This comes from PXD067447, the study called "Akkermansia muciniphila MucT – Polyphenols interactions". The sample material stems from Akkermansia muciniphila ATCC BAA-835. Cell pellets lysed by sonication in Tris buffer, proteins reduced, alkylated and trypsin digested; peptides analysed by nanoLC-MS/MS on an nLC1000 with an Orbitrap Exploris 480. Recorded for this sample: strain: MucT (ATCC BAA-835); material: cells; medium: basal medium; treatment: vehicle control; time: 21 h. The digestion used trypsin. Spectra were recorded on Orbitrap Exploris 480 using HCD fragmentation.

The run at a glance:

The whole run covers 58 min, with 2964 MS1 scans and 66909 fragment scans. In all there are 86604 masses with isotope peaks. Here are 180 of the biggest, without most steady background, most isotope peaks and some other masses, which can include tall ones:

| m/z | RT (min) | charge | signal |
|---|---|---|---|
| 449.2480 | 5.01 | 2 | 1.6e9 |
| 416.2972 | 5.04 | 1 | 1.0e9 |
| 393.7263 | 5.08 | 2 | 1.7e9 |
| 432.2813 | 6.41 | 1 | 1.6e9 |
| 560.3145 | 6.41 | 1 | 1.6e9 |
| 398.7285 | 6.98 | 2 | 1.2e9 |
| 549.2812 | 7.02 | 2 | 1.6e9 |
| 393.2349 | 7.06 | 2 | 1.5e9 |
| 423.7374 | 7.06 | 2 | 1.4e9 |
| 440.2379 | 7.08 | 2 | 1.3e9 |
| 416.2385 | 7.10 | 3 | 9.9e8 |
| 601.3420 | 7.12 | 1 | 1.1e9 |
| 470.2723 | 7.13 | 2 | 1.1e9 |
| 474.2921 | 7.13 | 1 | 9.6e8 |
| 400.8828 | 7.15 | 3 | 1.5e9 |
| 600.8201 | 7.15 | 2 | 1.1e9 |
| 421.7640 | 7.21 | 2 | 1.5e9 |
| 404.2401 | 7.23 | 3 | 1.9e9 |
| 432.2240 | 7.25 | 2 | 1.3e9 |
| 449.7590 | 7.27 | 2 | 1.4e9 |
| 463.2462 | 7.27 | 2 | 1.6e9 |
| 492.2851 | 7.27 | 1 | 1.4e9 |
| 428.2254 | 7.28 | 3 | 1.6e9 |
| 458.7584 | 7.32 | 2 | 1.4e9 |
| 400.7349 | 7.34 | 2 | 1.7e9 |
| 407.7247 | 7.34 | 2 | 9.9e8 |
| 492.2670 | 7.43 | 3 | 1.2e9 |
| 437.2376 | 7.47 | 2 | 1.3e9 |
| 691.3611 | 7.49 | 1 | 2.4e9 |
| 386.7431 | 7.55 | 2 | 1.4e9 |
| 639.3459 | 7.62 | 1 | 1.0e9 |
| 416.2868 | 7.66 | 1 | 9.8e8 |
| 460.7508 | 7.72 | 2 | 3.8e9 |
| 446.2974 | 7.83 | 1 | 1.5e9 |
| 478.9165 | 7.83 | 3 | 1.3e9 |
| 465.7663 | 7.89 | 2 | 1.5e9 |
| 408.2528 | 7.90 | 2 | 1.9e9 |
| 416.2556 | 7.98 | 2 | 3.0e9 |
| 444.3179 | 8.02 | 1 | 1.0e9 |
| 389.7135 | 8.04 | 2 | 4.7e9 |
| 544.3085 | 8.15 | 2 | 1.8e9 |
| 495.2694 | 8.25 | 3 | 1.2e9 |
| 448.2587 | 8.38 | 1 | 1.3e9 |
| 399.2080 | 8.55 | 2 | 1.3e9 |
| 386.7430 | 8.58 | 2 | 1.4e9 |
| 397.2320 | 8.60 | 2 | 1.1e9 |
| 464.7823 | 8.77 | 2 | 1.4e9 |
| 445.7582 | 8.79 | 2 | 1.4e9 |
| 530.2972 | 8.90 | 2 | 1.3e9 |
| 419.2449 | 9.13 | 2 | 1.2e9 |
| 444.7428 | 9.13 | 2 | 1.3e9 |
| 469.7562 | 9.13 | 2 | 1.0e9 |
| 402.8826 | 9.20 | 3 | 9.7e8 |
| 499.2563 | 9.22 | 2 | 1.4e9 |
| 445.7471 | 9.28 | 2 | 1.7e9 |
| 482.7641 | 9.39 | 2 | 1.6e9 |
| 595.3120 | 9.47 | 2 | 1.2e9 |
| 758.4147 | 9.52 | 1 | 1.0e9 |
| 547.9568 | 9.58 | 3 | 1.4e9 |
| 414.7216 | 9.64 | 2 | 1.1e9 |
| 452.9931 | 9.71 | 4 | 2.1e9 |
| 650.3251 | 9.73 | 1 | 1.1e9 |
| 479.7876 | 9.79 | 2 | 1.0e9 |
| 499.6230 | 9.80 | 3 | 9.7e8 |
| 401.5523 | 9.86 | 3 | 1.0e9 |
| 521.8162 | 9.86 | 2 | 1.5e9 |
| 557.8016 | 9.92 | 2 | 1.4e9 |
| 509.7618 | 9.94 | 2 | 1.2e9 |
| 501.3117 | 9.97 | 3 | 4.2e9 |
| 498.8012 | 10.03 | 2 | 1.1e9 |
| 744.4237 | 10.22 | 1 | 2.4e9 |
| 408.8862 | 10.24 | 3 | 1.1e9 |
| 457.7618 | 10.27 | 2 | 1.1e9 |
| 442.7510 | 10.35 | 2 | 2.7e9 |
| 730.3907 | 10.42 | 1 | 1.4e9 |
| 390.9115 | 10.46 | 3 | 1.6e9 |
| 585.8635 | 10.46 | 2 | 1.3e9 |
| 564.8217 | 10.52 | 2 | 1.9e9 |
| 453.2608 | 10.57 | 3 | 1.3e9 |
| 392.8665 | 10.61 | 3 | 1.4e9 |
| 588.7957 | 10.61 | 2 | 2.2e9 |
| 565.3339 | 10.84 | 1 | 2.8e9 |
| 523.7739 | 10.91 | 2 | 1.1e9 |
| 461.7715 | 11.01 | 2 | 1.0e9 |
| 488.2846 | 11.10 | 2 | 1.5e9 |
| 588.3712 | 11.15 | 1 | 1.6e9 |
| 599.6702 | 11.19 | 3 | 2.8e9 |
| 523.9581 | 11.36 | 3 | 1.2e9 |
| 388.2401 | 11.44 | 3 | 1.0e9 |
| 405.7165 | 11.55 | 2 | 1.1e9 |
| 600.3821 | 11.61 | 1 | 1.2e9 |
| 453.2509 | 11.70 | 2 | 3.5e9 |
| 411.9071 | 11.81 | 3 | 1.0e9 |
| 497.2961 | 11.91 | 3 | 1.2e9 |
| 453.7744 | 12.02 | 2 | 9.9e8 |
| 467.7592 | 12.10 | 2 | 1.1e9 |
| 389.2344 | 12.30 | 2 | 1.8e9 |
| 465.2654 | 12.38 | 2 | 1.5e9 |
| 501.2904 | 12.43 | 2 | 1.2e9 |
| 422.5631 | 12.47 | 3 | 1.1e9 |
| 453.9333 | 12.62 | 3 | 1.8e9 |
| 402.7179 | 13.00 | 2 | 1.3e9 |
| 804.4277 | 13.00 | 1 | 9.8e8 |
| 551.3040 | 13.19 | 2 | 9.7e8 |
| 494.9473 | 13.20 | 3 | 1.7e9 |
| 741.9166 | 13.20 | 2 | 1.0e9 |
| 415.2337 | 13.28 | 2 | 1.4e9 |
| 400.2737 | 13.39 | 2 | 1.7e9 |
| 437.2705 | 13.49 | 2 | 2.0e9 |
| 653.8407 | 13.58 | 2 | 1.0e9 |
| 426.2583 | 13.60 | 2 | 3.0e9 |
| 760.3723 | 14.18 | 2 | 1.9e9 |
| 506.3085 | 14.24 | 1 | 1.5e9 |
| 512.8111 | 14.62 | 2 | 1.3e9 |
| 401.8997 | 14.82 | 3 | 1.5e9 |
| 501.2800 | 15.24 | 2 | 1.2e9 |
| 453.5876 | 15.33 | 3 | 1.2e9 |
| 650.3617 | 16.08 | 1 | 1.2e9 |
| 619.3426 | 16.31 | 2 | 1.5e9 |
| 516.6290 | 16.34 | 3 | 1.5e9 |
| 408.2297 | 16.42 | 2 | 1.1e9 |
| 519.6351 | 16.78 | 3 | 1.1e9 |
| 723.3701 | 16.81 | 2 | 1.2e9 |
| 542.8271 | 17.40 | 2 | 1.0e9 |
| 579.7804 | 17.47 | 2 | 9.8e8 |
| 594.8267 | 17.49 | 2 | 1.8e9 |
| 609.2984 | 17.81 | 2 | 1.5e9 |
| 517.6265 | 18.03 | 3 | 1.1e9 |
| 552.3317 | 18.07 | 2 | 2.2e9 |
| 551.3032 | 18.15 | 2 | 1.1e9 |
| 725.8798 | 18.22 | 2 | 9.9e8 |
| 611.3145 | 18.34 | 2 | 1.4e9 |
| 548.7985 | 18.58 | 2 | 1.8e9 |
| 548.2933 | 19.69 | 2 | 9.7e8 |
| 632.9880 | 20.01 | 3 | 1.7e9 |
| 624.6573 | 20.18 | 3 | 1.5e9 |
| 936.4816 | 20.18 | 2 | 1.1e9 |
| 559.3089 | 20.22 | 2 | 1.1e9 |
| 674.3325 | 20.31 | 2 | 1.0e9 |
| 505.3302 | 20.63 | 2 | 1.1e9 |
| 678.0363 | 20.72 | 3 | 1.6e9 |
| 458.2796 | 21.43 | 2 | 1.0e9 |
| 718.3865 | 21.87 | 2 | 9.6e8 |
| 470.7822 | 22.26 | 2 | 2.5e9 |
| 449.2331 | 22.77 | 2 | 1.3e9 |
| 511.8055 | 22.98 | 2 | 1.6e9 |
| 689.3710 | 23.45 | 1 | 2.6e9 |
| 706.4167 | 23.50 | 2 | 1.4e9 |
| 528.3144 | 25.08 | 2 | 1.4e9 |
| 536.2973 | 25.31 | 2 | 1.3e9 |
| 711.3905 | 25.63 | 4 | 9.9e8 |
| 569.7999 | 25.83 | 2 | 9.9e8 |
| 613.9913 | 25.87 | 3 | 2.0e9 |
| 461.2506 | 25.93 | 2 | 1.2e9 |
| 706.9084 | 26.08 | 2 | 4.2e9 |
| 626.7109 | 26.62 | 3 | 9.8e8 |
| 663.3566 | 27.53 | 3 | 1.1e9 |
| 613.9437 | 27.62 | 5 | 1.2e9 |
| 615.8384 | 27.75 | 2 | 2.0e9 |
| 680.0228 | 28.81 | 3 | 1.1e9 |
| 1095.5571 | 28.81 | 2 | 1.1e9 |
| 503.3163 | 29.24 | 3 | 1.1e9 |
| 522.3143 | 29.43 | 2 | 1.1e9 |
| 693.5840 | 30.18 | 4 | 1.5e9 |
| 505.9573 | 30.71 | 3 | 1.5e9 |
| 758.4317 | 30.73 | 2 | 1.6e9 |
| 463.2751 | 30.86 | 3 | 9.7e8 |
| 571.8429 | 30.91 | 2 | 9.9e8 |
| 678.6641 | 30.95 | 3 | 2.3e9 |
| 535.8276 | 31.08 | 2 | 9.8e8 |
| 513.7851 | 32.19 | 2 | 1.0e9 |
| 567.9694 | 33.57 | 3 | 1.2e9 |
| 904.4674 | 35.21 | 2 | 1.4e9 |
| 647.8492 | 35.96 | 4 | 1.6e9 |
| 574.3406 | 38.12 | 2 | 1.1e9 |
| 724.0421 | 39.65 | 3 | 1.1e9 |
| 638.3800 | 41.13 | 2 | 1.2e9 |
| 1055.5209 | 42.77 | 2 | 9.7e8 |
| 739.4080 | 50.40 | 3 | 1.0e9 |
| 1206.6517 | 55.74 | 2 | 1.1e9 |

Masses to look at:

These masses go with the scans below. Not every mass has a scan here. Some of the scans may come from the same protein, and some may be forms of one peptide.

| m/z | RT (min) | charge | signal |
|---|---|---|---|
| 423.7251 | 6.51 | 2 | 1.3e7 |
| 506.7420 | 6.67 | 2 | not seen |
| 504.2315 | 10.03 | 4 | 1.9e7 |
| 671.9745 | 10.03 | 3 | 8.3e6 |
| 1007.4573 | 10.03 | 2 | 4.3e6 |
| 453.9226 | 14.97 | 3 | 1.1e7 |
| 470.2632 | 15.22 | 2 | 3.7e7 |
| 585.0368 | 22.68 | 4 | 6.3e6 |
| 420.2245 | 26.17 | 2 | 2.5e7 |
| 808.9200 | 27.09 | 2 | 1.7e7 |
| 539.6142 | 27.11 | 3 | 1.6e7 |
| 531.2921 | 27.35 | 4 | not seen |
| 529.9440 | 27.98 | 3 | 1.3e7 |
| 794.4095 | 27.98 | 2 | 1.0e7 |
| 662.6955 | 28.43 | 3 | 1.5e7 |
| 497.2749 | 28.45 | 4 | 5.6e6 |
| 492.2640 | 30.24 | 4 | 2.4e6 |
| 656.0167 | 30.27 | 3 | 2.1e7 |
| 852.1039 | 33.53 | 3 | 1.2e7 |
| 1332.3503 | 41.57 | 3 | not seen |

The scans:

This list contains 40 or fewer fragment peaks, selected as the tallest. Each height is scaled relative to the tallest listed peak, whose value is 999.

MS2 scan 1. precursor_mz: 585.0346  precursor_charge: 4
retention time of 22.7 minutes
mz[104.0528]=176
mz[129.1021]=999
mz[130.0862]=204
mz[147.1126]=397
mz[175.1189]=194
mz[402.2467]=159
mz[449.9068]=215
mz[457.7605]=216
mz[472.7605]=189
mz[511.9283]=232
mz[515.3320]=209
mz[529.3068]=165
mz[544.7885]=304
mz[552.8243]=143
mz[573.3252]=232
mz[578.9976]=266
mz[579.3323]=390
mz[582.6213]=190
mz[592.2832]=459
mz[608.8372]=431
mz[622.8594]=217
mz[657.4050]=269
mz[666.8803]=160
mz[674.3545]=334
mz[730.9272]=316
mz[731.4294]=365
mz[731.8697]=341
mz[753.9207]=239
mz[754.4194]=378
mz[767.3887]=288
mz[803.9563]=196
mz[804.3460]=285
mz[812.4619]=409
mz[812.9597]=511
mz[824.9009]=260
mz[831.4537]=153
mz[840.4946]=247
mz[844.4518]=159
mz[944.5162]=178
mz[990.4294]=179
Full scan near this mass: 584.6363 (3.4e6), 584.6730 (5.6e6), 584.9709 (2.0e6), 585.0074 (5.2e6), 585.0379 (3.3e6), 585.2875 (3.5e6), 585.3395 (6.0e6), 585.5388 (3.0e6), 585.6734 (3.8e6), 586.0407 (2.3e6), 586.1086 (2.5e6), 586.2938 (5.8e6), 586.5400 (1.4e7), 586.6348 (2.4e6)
Ranking:
1) NRFSSPDADMKARVEEVTER 0.90
What each peak is: y1 175.1189, y9^2 544.7885, y10^2 608.8372, y11^2 674.3545, y11^3 449.9068, y12^2 731.8697, y13^2 767.3887, y13^3 511.9283, y14^2 824.9009, y15^3 582.6213, b5 592.2832, b9 990.4294, immonium M 104.0528

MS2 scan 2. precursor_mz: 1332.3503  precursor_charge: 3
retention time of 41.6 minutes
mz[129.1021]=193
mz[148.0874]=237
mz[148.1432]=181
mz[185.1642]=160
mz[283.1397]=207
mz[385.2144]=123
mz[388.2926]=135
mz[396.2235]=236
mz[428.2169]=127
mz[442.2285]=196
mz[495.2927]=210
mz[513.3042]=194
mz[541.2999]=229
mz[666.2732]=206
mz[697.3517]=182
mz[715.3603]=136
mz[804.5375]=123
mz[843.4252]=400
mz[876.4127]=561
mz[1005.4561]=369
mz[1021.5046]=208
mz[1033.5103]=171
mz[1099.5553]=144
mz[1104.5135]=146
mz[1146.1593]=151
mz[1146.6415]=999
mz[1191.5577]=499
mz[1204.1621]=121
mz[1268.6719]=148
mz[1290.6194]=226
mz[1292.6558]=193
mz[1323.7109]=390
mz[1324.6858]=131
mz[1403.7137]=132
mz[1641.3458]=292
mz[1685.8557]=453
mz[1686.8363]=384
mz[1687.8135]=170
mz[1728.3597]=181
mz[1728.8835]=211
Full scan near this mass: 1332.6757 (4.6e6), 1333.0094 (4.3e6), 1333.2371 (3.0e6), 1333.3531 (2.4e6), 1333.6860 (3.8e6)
Ranking:
1) VLGDGVSSPSSIELAEKPAMEVLPGQLVSVEPITCGEEK 0.90
What each peak is: y6 666.2732, y8 876.4127, y9 1005.4561, y10 1104.5135, y11 1191.5577, y12 1290.6194, y13 1403.7137, y16 1685.8557, y16^2 843.4252, b4 385.2144, b5 442.2285, b6 541.2999, b8 715.3603, b12 1099.5553, y1-H2O 129.1021, b8-H2O 697.3517, a2 185.1642, a6 513.3042, internal-PGQ 283.1397, internal-LPGQ 396.2235, internal-PGQLV 495.2927

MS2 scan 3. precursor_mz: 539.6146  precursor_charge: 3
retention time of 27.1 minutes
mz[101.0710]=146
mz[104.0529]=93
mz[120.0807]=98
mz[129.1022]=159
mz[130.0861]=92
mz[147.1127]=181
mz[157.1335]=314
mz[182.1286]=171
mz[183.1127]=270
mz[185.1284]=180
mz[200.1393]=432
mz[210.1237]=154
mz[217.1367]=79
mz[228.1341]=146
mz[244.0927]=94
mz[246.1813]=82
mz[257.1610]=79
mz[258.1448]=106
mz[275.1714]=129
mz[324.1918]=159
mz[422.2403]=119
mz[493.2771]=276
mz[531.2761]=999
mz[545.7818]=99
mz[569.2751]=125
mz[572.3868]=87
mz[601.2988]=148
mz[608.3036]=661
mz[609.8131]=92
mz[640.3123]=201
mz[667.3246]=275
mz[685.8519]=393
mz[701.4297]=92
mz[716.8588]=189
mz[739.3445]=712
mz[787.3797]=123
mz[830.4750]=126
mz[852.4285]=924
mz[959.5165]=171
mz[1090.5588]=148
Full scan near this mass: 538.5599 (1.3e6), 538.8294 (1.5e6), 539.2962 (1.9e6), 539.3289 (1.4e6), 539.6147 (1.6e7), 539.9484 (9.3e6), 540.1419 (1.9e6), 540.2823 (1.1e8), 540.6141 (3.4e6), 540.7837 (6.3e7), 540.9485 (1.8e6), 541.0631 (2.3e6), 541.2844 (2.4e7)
Ranking:
1) ALVDQMEEEGKLVR 0.99
What each peak is: y5 572.3868, y6 701.4297, y7 830.4750, y8 959.5165, y9 1090.5588, y9^2 545.7818, y10^2 609.8131, y11^2 667.3246, y12^2 716.8588, b2 185.1284, y2-NH3 257.1610, y10-NH3^2 601.2988, b6-H2O 640.3123, a2 157.1335, immonium Q 101.0710, immonium M 104.0529
Probably co-isolated: QVLMDAFQK/2 at m/z 540.28, with y1 147.1127, b2 228.1341, y2 275.1714, y3 422.2403, y4 493.2771, y5 608.3036, y6 739.3445, y7 852.4285

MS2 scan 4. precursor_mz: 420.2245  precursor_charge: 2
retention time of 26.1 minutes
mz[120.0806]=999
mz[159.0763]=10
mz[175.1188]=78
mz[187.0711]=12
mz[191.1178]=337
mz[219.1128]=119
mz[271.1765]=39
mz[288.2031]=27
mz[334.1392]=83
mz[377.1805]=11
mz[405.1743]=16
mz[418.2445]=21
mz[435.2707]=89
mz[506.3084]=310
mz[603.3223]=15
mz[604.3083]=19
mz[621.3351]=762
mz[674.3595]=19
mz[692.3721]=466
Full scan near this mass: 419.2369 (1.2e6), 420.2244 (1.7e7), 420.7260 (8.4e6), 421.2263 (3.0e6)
Ranking:
1) FADAFIR 0.99
What each peak is: y1 175.1188, y2 288.2031, y3 435.2707, y4 506.3084, y5 621.3351, y6 692.3721, b2 219.1128, b3 334.1392, b4 405.1743, y2-NH3 271.1765, y3-NH3 418.2445, y5-H2O 603.3223, y5-NH3 604.3083, y6-H2O 674.3595, a2 191.1178, a4 377.1805, internal-AD-CO 159.0763, internal-AD 187.0711, immonium F 120.0806

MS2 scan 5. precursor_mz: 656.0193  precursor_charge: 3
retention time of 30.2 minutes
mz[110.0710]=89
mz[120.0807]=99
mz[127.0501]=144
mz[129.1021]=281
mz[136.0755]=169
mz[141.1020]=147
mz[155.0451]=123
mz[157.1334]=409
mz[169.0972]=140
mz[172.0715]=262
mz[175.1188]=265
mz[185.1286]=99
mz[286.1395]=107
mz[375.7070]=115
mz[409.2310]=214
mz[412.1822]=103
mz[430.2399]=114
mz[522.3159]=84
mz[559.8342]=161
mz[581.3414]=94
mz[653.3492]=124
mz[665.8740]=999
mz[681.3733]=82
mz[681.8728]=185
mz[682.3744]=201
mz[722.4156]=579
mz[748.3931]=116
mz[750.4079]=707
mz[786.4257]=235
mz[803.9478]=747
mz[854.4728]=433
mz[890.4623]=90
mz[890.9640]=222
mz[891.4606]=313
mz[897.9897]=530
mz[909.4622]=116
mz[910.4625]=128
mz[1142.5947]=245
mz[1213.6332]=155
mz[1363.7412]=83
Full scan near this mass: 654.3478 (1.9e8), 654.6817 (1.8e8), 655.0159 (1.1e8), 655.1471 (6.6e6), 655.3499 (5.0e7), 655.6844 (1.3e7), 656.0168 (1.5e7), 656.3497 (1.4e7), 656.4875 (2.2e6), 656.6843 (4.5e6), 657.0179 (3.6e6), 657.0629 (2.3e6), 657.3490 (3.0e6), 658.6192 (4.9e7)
Ranking:
1) GNSTYLPDRVLPMLPHR 0.99
What each peak is: y1 175.1188, y3 409.2310, y4 522.3159, y5 653.3492, y6 750.4079, y6^2 375.7070, y9^2 559.8342, y11^2 665.8740, y12^2 722.4156, y13^2 803.9478, y14^2 854.4728, y15^2 897.9897, b2 172.0715, b2-NH3 155.0451, internal-PDRVL 581.3414, immonium H 110.0710, immonium Y 136.0755

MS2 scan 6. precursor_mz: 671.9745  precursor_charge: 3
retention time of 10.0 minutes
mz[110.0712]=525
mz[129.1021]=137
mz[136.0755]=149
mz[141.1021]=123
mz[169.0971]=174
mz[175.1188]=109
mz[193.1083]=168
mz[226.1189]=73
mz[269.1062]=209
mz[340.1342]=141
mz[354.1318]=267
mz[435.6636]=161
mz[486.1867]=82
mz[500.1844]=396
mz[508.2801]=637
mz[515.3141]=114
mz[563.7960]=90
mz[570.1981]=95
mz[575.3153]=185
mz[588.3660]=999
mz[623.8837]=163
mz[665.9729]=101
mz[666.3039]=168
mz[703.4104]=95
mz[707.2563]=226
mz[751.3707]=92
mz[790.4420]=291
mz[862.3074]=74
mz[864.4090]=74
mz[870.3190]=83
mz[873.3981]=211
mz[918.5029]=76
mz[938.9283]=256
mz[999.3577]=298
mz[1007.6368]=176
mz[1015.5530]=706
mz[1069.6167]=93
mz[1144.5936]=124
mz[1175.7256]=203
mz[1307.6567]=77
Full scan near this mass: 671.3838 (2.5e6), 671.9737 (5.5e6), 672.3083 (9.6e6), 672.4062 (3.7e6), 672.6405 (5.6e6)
Ranking:
1) HMEDGHYEPQSKSELAR 0.99
What each peak is: y1 175.1188, y5 575.3153, y6 703.4104, y7 790.4420, y8 918.5029, y9 1015.5530, y9^2 508.2801, y10 1144.5936, y11 1307.6567, y13^2 751.3707, y16^2 938.9283, b2 269.1062, b5 570.1981, b6 707.2563, b6^2 354.1318, b7 870.3190, b7^2 435.6636, b8 999.3577, b8^2 500.1844, y10-H2O^2 563.7960, y15-H2O^2 864.4090, parent-H2O^3 665.9729, parent-NH3^3 666.3039, internal-PQ 226.1189, immonium H 110.0712, immonium Y 136.0755

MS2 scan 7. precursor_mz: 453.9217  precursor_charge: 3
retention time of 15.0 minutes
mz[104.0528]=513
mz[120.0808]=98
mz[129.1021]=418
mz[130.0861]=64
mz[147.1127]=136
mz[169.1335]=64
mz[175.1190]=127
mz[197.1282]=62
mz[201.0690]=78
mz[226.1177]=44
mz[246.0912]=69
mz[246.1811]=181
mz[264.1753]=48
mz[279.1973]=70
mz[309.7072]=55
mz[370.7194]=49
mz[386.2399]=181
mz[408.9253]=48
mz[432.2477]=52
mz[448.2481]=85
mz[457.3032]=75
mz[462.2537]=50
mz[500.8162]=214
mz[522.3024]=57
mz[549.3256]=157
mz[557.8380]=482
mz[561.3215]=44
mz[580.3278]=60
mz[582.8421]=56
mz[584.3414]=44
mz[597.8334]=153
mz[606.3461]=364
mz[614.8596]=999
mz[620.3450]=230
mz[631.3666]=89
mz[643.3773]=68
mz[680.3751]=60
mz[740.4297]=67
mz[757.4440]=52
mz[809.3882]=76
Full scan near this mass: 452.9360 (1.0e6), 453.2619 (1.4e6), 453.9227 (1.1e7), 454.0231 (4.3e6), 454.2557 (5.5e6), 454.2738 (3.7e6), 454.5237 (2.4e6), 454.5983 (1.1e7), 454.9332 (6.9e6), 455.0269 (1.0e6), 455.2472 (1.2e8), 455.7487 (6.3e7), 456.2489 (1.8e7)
Ranking:
1) MNNSLKDRLIR 0.99
What each peak is: y1 175.1190, y4^2 279.1973, y7^2 457.3032, y8^2 500.8162, y9^2 557.8380, y10^2 614.8596, b2 246.0912, y9-NH3^2 549.3256, y10-NH3^2 606.3461, parent-NH3^3 448.2481, parent^2 680.3751, immonium M 104.0528

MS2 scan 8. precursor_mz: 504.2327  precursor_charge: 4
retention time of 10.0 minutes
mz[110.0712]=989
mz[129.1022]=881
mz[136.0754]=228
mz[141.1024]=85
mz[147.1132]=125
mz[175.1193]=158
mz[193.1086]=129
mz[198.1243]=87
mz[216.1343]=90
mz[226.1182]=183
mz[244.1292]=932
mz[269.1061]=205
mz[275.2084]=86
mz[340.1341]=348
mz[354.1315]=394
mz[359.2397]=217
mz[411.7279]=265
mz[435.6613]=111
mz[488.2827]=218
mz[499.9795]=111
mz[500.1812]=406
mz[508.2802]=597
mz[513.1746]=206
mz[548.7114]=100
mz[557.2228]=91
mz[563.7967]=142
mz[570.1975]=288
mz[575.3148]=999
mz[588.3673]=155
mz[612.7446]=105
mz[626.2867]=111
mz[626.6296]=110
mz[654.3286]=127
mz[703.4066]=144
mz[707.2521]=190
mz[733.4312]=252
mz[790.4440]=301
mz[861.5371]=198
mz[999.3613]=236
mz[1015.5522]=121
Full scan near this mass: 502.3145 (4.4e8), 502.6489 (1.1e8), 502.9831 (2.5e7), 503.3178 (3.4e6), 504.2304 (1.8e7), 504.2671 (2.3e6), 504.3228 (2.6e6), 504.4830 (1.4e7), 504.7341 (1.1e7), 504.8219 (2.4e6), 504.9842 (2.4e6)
Same neutral mass as scan 6, in a different charge state and at about the same time. Recurring here: that scan's b8, b8^2, y1, y5, y6, y7, y9 and y9^2.
Ranking:
1) HMEDGHYEPQSKSELAR 0.99
What each peak is: y1 175.1193, y3 359.2397, y4 488.2827, y5 575.3148, y6 703.4066, y7 790.4440, y9 1015.5522, y9^2 508.2802, y11^2 654.3286, y16^3 626.2867, b2 269.1061, b4 513.1746, b5 570.1975, b6 707.2521, b6^2 354.1315, b7^2 435.6613, b8 999.3613, b8^2 500.1812, b9^2 548.7114, b10^2 612.7446, y10-H2O^2 563.7967, parent-NH3^4 499.9795, internal-PQ-CO 198.1243, internal-SK 216.1343, internal-PQ 226.1182, immonium H 110.0712, immonium Y 136.0754

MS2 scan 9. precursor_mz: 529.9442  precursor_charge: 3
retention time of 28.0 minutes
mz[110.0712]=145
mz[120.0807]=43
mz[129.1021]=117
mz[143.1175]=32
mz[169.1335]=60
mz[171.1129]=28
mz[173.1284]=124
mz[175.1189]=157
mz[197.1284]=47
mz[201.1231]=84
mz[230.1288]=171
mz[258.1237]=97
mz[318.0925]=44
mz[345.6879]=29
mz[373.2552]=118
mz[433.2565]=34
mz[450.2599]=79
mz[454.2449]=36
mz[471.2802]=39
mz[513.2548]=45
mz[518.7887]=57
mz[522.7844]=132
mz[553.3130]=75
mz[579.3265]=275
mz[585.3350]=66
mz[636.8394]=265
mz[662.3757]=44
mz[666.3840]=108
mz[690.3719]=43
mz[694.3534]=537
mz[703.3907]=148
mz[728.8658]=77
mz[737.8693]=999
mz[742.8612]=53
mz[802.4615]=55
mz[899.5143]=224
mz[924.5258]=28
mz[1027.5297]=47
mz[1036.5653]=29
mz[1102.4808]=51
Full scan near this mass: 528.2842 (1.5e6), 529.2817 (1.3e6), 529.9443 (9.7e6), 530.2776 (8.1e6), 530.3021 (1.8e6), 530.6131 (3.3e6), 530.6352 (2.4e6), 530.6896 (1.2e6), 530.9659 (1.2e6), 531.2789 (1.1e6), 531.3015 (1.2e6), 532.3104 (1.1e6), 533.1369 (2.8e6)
Ranking:
1) LSDDLCSLRPDVVR 0.99
What each peak is: y1 175.1189, y3 373.2552, y5 585.3350, y8^2 471.2802, y9^2 522.7844, y10^2 579.3265, y11^2 636.8394, y12^2 694.3534, y13^2 737.8693, b2 201.1231, y8-NH3 924.5258, y9-NH3 1027.5297, y13-H2O^2 728.8658, a2 173.1284, internal-SDD 318.0925

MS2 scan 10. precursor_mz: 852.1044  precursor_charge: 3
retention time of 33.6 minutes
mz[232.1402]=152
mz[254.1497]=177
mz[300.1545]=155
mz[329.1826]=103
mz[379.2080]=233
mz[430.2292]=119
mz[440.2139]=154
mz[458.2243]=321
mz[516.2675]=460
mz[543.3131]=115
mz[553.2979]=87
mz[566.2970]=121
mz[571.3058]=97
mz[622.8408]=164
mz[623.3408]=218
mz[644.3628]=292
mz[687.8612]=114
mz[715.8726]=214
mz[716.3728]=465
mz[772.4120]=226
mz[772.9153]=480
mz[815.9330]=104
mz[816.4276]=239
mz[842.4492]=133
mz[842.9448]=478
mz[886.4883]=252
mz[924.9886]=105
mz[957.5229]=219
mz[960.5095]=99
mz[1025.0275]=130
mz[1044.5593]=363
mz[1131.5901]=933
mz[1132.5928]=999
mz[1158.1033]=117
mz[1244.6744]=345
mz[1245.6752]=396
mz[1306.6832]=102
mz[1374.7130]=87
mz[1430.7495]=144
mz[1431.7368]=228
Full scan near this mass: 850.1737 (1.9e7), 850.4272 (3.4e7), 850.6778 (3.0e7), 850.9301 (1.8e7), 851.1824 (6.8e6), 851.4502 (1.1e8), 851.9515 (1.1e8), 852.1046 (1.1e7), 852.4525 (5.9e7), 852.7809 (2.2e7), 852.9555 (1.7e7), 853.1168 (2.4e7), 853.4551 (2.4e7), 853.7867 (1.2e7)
Ranking:
1) LTYQEAFAMLKGNDKGEVPSTVR 0.60
What each peak is: y15^2 815.9330, y17^2 924.9886, y18^2 960.5095, y19^2 1025.0275, y16-H2O^2 842.4492, y16-NH3^2 842.9448
Probably co-isolated: ASLGEISSALEKHFGR/2 at m/z 851.45, with y2 232.1402, b4 329.1826, y3 379.2080, b5 458.2243, y4 516.2675, b6 571.3058, y5 644.3628, y7 886.4883, y8 957.5229, y9 1044.5593, y10 1131.5901, y11 1244.6744

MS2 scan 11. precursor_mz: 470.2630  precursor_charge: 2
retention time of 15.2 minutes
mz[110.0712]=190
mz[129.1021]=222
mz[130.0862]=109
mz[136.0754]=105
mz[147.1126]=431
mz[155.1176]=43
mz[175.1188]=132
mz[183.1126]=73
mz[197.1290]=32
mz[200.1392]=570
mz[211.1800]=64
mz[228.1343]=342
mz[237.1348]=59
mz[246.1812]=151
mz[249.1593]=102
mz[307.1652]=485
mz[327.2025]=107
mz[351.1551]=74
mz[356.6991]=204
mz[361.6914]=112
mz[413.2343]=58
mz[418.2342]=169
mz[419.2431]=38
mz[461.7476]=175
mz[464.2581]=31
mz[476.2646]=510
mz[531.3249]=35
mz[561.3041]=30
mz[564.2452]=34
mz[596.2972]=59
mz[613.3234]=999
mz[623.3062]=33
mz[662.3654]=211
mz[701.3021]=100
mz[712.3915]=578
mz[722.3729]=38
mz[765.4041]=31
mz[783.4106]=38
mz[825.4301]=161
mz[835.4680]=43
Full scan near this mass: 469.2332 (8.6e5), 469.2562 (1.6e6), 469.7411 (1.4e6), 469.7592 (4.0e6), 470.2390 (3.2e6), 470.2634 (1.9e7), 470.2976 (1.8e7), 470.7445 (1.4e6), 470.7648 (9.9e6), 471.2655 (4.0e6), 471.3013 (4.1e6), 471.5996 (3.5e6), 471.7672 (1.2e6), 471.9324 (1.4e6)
Ranking:
1) NLVHGMIR 0.99
What each peak is: y1 175.1188, y3 419.2431, y4 476.2646, y5 613.3234, y5^2 307.1652, y6 712.3915, y6^2 356.6991, b2 228.1343, b3 327.2025, b4 464.2581, b7 765.4041, y5-NH3 596.2972, a2 200.1392, parent-NH3^2 461.7476, internal-VH 237.1348, immonium H 110.0712

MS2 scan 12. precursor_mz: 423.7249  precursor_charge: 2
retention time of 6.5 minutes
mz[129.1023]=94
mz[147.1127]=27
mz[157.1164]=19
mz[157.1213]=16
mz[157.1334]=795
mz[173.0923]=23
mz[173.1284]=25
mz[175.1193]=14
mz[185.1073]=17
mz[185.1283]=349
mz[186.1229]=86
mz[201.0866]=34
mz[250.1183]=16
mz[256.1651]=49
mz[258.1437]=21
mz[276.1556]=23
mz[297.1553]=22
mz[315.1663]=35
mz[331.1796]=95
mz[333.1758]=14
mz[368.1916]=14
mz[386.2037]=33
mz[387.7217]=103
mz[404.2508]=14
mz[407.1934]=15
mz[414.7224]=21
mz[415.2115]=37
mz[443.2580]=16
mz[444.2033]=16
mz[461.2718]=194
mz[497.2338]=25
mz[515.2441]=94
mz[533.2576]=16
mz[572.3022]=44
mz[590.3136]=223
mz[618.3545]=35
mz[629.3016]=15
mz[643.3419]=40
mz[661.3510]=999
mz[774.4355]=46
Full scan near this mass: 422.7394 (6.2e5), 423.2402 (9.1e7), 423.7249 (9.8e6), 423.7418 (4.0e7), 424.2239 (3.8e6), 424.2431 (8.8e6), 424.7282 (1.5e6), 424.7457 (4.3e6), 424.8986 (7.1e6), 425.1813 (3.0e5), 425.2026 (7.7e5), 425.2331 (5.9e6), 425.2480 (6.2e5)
Ranking:
1) NNSLKDR 0.90
What each peak is: y1 175.1193, y5 618.3545, parent-H2O^2 414.7224, parent-NH3^2 415.2115
Probably co-isolated: ALAEGKEK/2 at m/z 423.24, with y1 147.1127, b2 185.1283, b3 256.1651, y2 276.1556, y3 404.2508, y4 461.2718, y5 590.3136, y6 661.3510, y7 774.4355

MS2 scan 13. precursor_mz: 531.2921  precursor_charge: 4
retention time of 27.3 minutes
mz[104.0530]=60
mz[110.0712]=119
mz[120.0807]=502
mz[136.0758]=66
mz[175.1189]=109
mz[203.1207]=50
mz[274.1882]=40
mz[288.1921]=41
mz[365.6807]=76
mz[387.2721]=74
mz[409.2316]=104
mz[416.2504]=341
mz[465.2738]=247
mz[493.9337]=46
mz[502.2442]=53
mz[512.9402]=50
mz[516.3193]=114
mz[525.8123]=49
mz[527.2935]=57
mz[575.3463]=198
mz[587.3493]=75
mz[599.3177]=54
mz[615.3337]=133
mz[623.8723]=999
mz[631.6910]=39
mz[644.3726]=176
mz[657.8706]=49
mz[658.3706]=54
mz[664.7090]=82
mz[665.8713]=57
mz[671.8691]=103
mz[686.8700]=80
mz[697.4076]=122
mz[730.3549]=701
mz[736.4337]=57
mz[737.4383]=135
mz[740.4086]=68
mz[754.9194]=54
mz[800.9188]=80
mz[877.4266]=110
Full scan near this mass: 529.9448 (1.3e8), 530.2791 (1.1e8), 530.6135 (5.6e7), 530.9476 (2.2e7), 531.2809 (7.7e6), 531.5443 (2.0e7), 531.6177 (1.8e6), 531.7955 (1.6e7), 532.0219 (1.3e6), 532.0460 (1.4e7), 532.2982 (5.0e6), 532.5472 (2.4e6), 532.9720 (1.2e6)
Compared with scan 5, this peptide measures about 156.10 Da heavier. Shared peaks include that scan's y1, y3 and y11^2.
Ranking:
1) RGNSTYLPDRVLPMLPHR 0.90
What each peak is: y1 175.1189, y3 409.2316, y11^2 665.8713, b12^2 686.8700, b14^2 800.9188, immonium M 104.0530, immonium H 110.0712, immonium Y 136.0758

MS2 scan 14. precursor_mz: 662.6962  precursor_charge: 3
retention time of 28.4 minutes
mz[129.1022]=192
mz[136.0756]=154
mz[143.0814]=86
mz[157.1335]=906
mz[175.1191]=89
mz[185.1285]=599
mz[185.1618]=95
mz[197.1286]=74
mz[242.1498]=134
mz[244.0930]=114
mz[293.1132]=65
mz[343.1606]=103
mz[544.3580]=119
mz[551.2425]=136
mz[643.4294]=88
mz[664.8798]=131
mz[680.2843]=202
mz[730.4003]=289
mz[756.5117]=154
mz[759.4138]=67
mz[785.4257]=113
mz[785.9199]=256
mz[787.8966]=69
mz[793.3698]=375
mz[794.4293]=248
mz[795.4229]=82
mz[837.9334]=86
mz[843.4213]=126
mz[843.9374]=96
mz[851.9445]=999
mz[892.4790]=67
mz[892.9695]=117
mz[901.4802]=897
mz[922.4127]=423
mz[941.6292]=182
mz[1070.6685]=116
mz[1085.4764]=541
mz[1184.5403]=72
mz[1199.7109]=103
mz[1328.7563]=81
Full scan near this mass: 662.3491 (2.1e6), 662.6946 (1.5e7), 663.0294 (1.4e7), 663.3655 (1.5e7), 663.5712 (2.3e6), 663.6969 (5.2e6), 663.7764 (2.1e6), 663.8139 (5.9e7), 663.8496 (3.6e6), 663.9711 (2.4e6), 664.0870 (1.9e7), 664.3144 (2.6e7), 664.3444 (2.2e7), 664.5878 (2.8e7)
Relative to scan 3, the neutral mass is about 369.24 Da heavier. The peaks in common include scan 3's b2. Shifted by that mass, divided by the ion's charge: that scan's y5 to 941.6292 (y8 here), y6 to 1070.6685 (y9 here), y7 to 1199.7109 (y10 here), y8 to 1328.7563 (y11 here), y9^2 to 730.4003 (y12^2 here).
Ranking:
1) ALVDQMEEEGKLVRLQK 0.99
What each peak is: y4 544.3580, y5 643.4294, y6 756.5117, y8 941.6292, y9 1070.6685, y10 1199.7109, y11 1328.7563, y11^2 664.8798, y12^2 730.4003, y13^2 794.4293, y14^2 851.9445, y15^2 901.4802, b2 185.1285, y1-H2O 129.1022, y13-H2O^2 785.4257, y13-NH3^2 785.9199, y14-NH3^2 843.4213, y15-H2O^2 892.4790, y15-NH3^2 892.9695, a2 157.1335, internal-LQ 242.1498, internal-DQ 244.0930, internal-VDQ 343.1606

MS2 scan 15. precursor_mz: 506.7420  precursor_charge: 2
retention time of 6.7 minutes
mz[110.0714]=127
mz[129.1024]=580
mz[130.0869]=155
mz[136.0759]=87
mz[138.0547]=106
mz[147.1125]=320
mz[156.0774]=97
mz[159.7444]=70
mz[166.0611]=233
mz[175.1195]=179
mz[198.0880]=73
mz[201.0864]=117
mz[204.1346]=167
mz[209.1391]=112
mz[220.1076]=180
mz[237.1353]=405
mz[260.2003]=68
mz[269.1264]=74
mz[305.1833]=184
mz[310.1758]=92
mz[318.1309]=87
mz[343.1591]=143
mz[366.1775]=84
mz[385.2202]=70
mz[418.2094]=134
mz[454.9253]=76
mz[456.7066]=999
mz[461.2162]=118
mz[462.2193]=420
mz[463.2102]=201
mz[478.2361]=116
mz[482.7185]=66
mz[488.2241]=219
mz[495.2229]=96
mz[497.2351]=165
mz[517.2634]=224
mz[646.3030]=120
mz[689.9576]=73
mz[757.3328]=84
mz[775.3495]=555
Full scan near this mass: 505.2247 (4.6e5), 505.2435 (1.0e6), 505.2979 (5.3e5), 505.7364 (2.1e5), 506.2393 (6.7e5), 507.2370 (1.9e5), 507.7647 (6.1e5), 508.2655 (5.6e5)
Ranking:
1) VHEEPDSAK as its M+1 isotope 0.99
What each peak is: y1 147.1125, y3 305.1833, y5 517.2634, y6 646.3030, y7 775.3495, y8^2 456.7066, b2 237.1353, b3 366.1775, b4 495.2229, y1-H2O 129.1024, y1-NH3 130.0869, y7-H2O 757.3328, a2 209.1391, parent-H2O^2 497.2351, immonium H 110.0714

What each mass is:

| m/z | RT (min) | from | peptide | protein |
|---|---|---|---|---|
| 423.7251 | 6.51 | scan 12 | NNSLKDR | rnr |
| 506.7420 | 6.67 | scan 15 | VHEEPDSAK as its M+1 isotope | rnr |
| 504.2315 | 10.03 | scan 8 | HMEDGHYEPQSKSELAR | rnr |
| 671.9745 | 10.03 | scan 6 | HMEDGHYEPQSKSELAR | rnr |
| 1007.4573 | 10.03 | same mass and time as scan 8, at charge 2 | HMEDGHYEPQSKSELAR | rnr |
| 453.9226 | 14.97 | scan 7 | MNNSLKDRLIR | rnr |
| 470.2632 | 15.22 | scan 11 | NLVHGMIR | rnr |
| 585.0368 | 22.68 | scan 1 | NRFSSPDADMKARVEEVTER | rnr |
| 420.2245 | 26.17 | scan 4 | FADAFIR | rnr |
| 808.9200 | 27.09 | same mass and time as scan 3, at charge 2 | ALVDQMEEEGKLVR | rnr |
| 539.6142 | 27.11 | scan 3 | ALVDQMEEEGKLVR | rnr |
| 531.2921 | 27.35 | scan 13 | RGNSTYLPDRVLPMLPHR | rnr |
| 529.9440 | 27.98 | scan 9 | LSDDLCSLRPDVVR | rnr |
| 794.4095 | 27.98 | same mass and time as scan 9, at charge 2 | LSDDLCSLRPDVVR | rnr |
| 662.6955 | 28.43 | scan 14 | ALVDQMEEEGKLVRLQK | rnr |
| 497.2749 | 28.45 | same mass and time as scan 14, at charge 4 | ALVDQMEEEGKLVRLQK | rnr |
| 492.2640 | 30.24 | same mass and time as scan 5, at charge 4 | GNSTYLPDRVLPMLPHR | rnr |
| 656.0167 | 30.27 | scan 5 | GNSTYLPDRVLPMLPHR | rnr |
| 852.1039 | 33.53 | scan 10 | LTYQEAFAMLKGNDKGEVPSTVR (uncertain) | rnr, if the peptide is right |
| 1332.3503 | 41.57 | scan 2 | VLGDGVSSPSSIELAEKPAMEVLPGQLVSVEPITCGEEK | rnr |

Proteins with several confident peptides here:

- Scans 1, 2, 3, 4, 5, 6, 7, 8, 9, 11, 12, 13, 14 and 15: 13 peptides of Ribonuclease R (rnr, B2UQL2). These scans cover residues 1-28, 42-58, 69-76, 141-160, 179-217, 332-363, 383-389 and 493-501 of its 756 residues. Scan 10 may belong here too.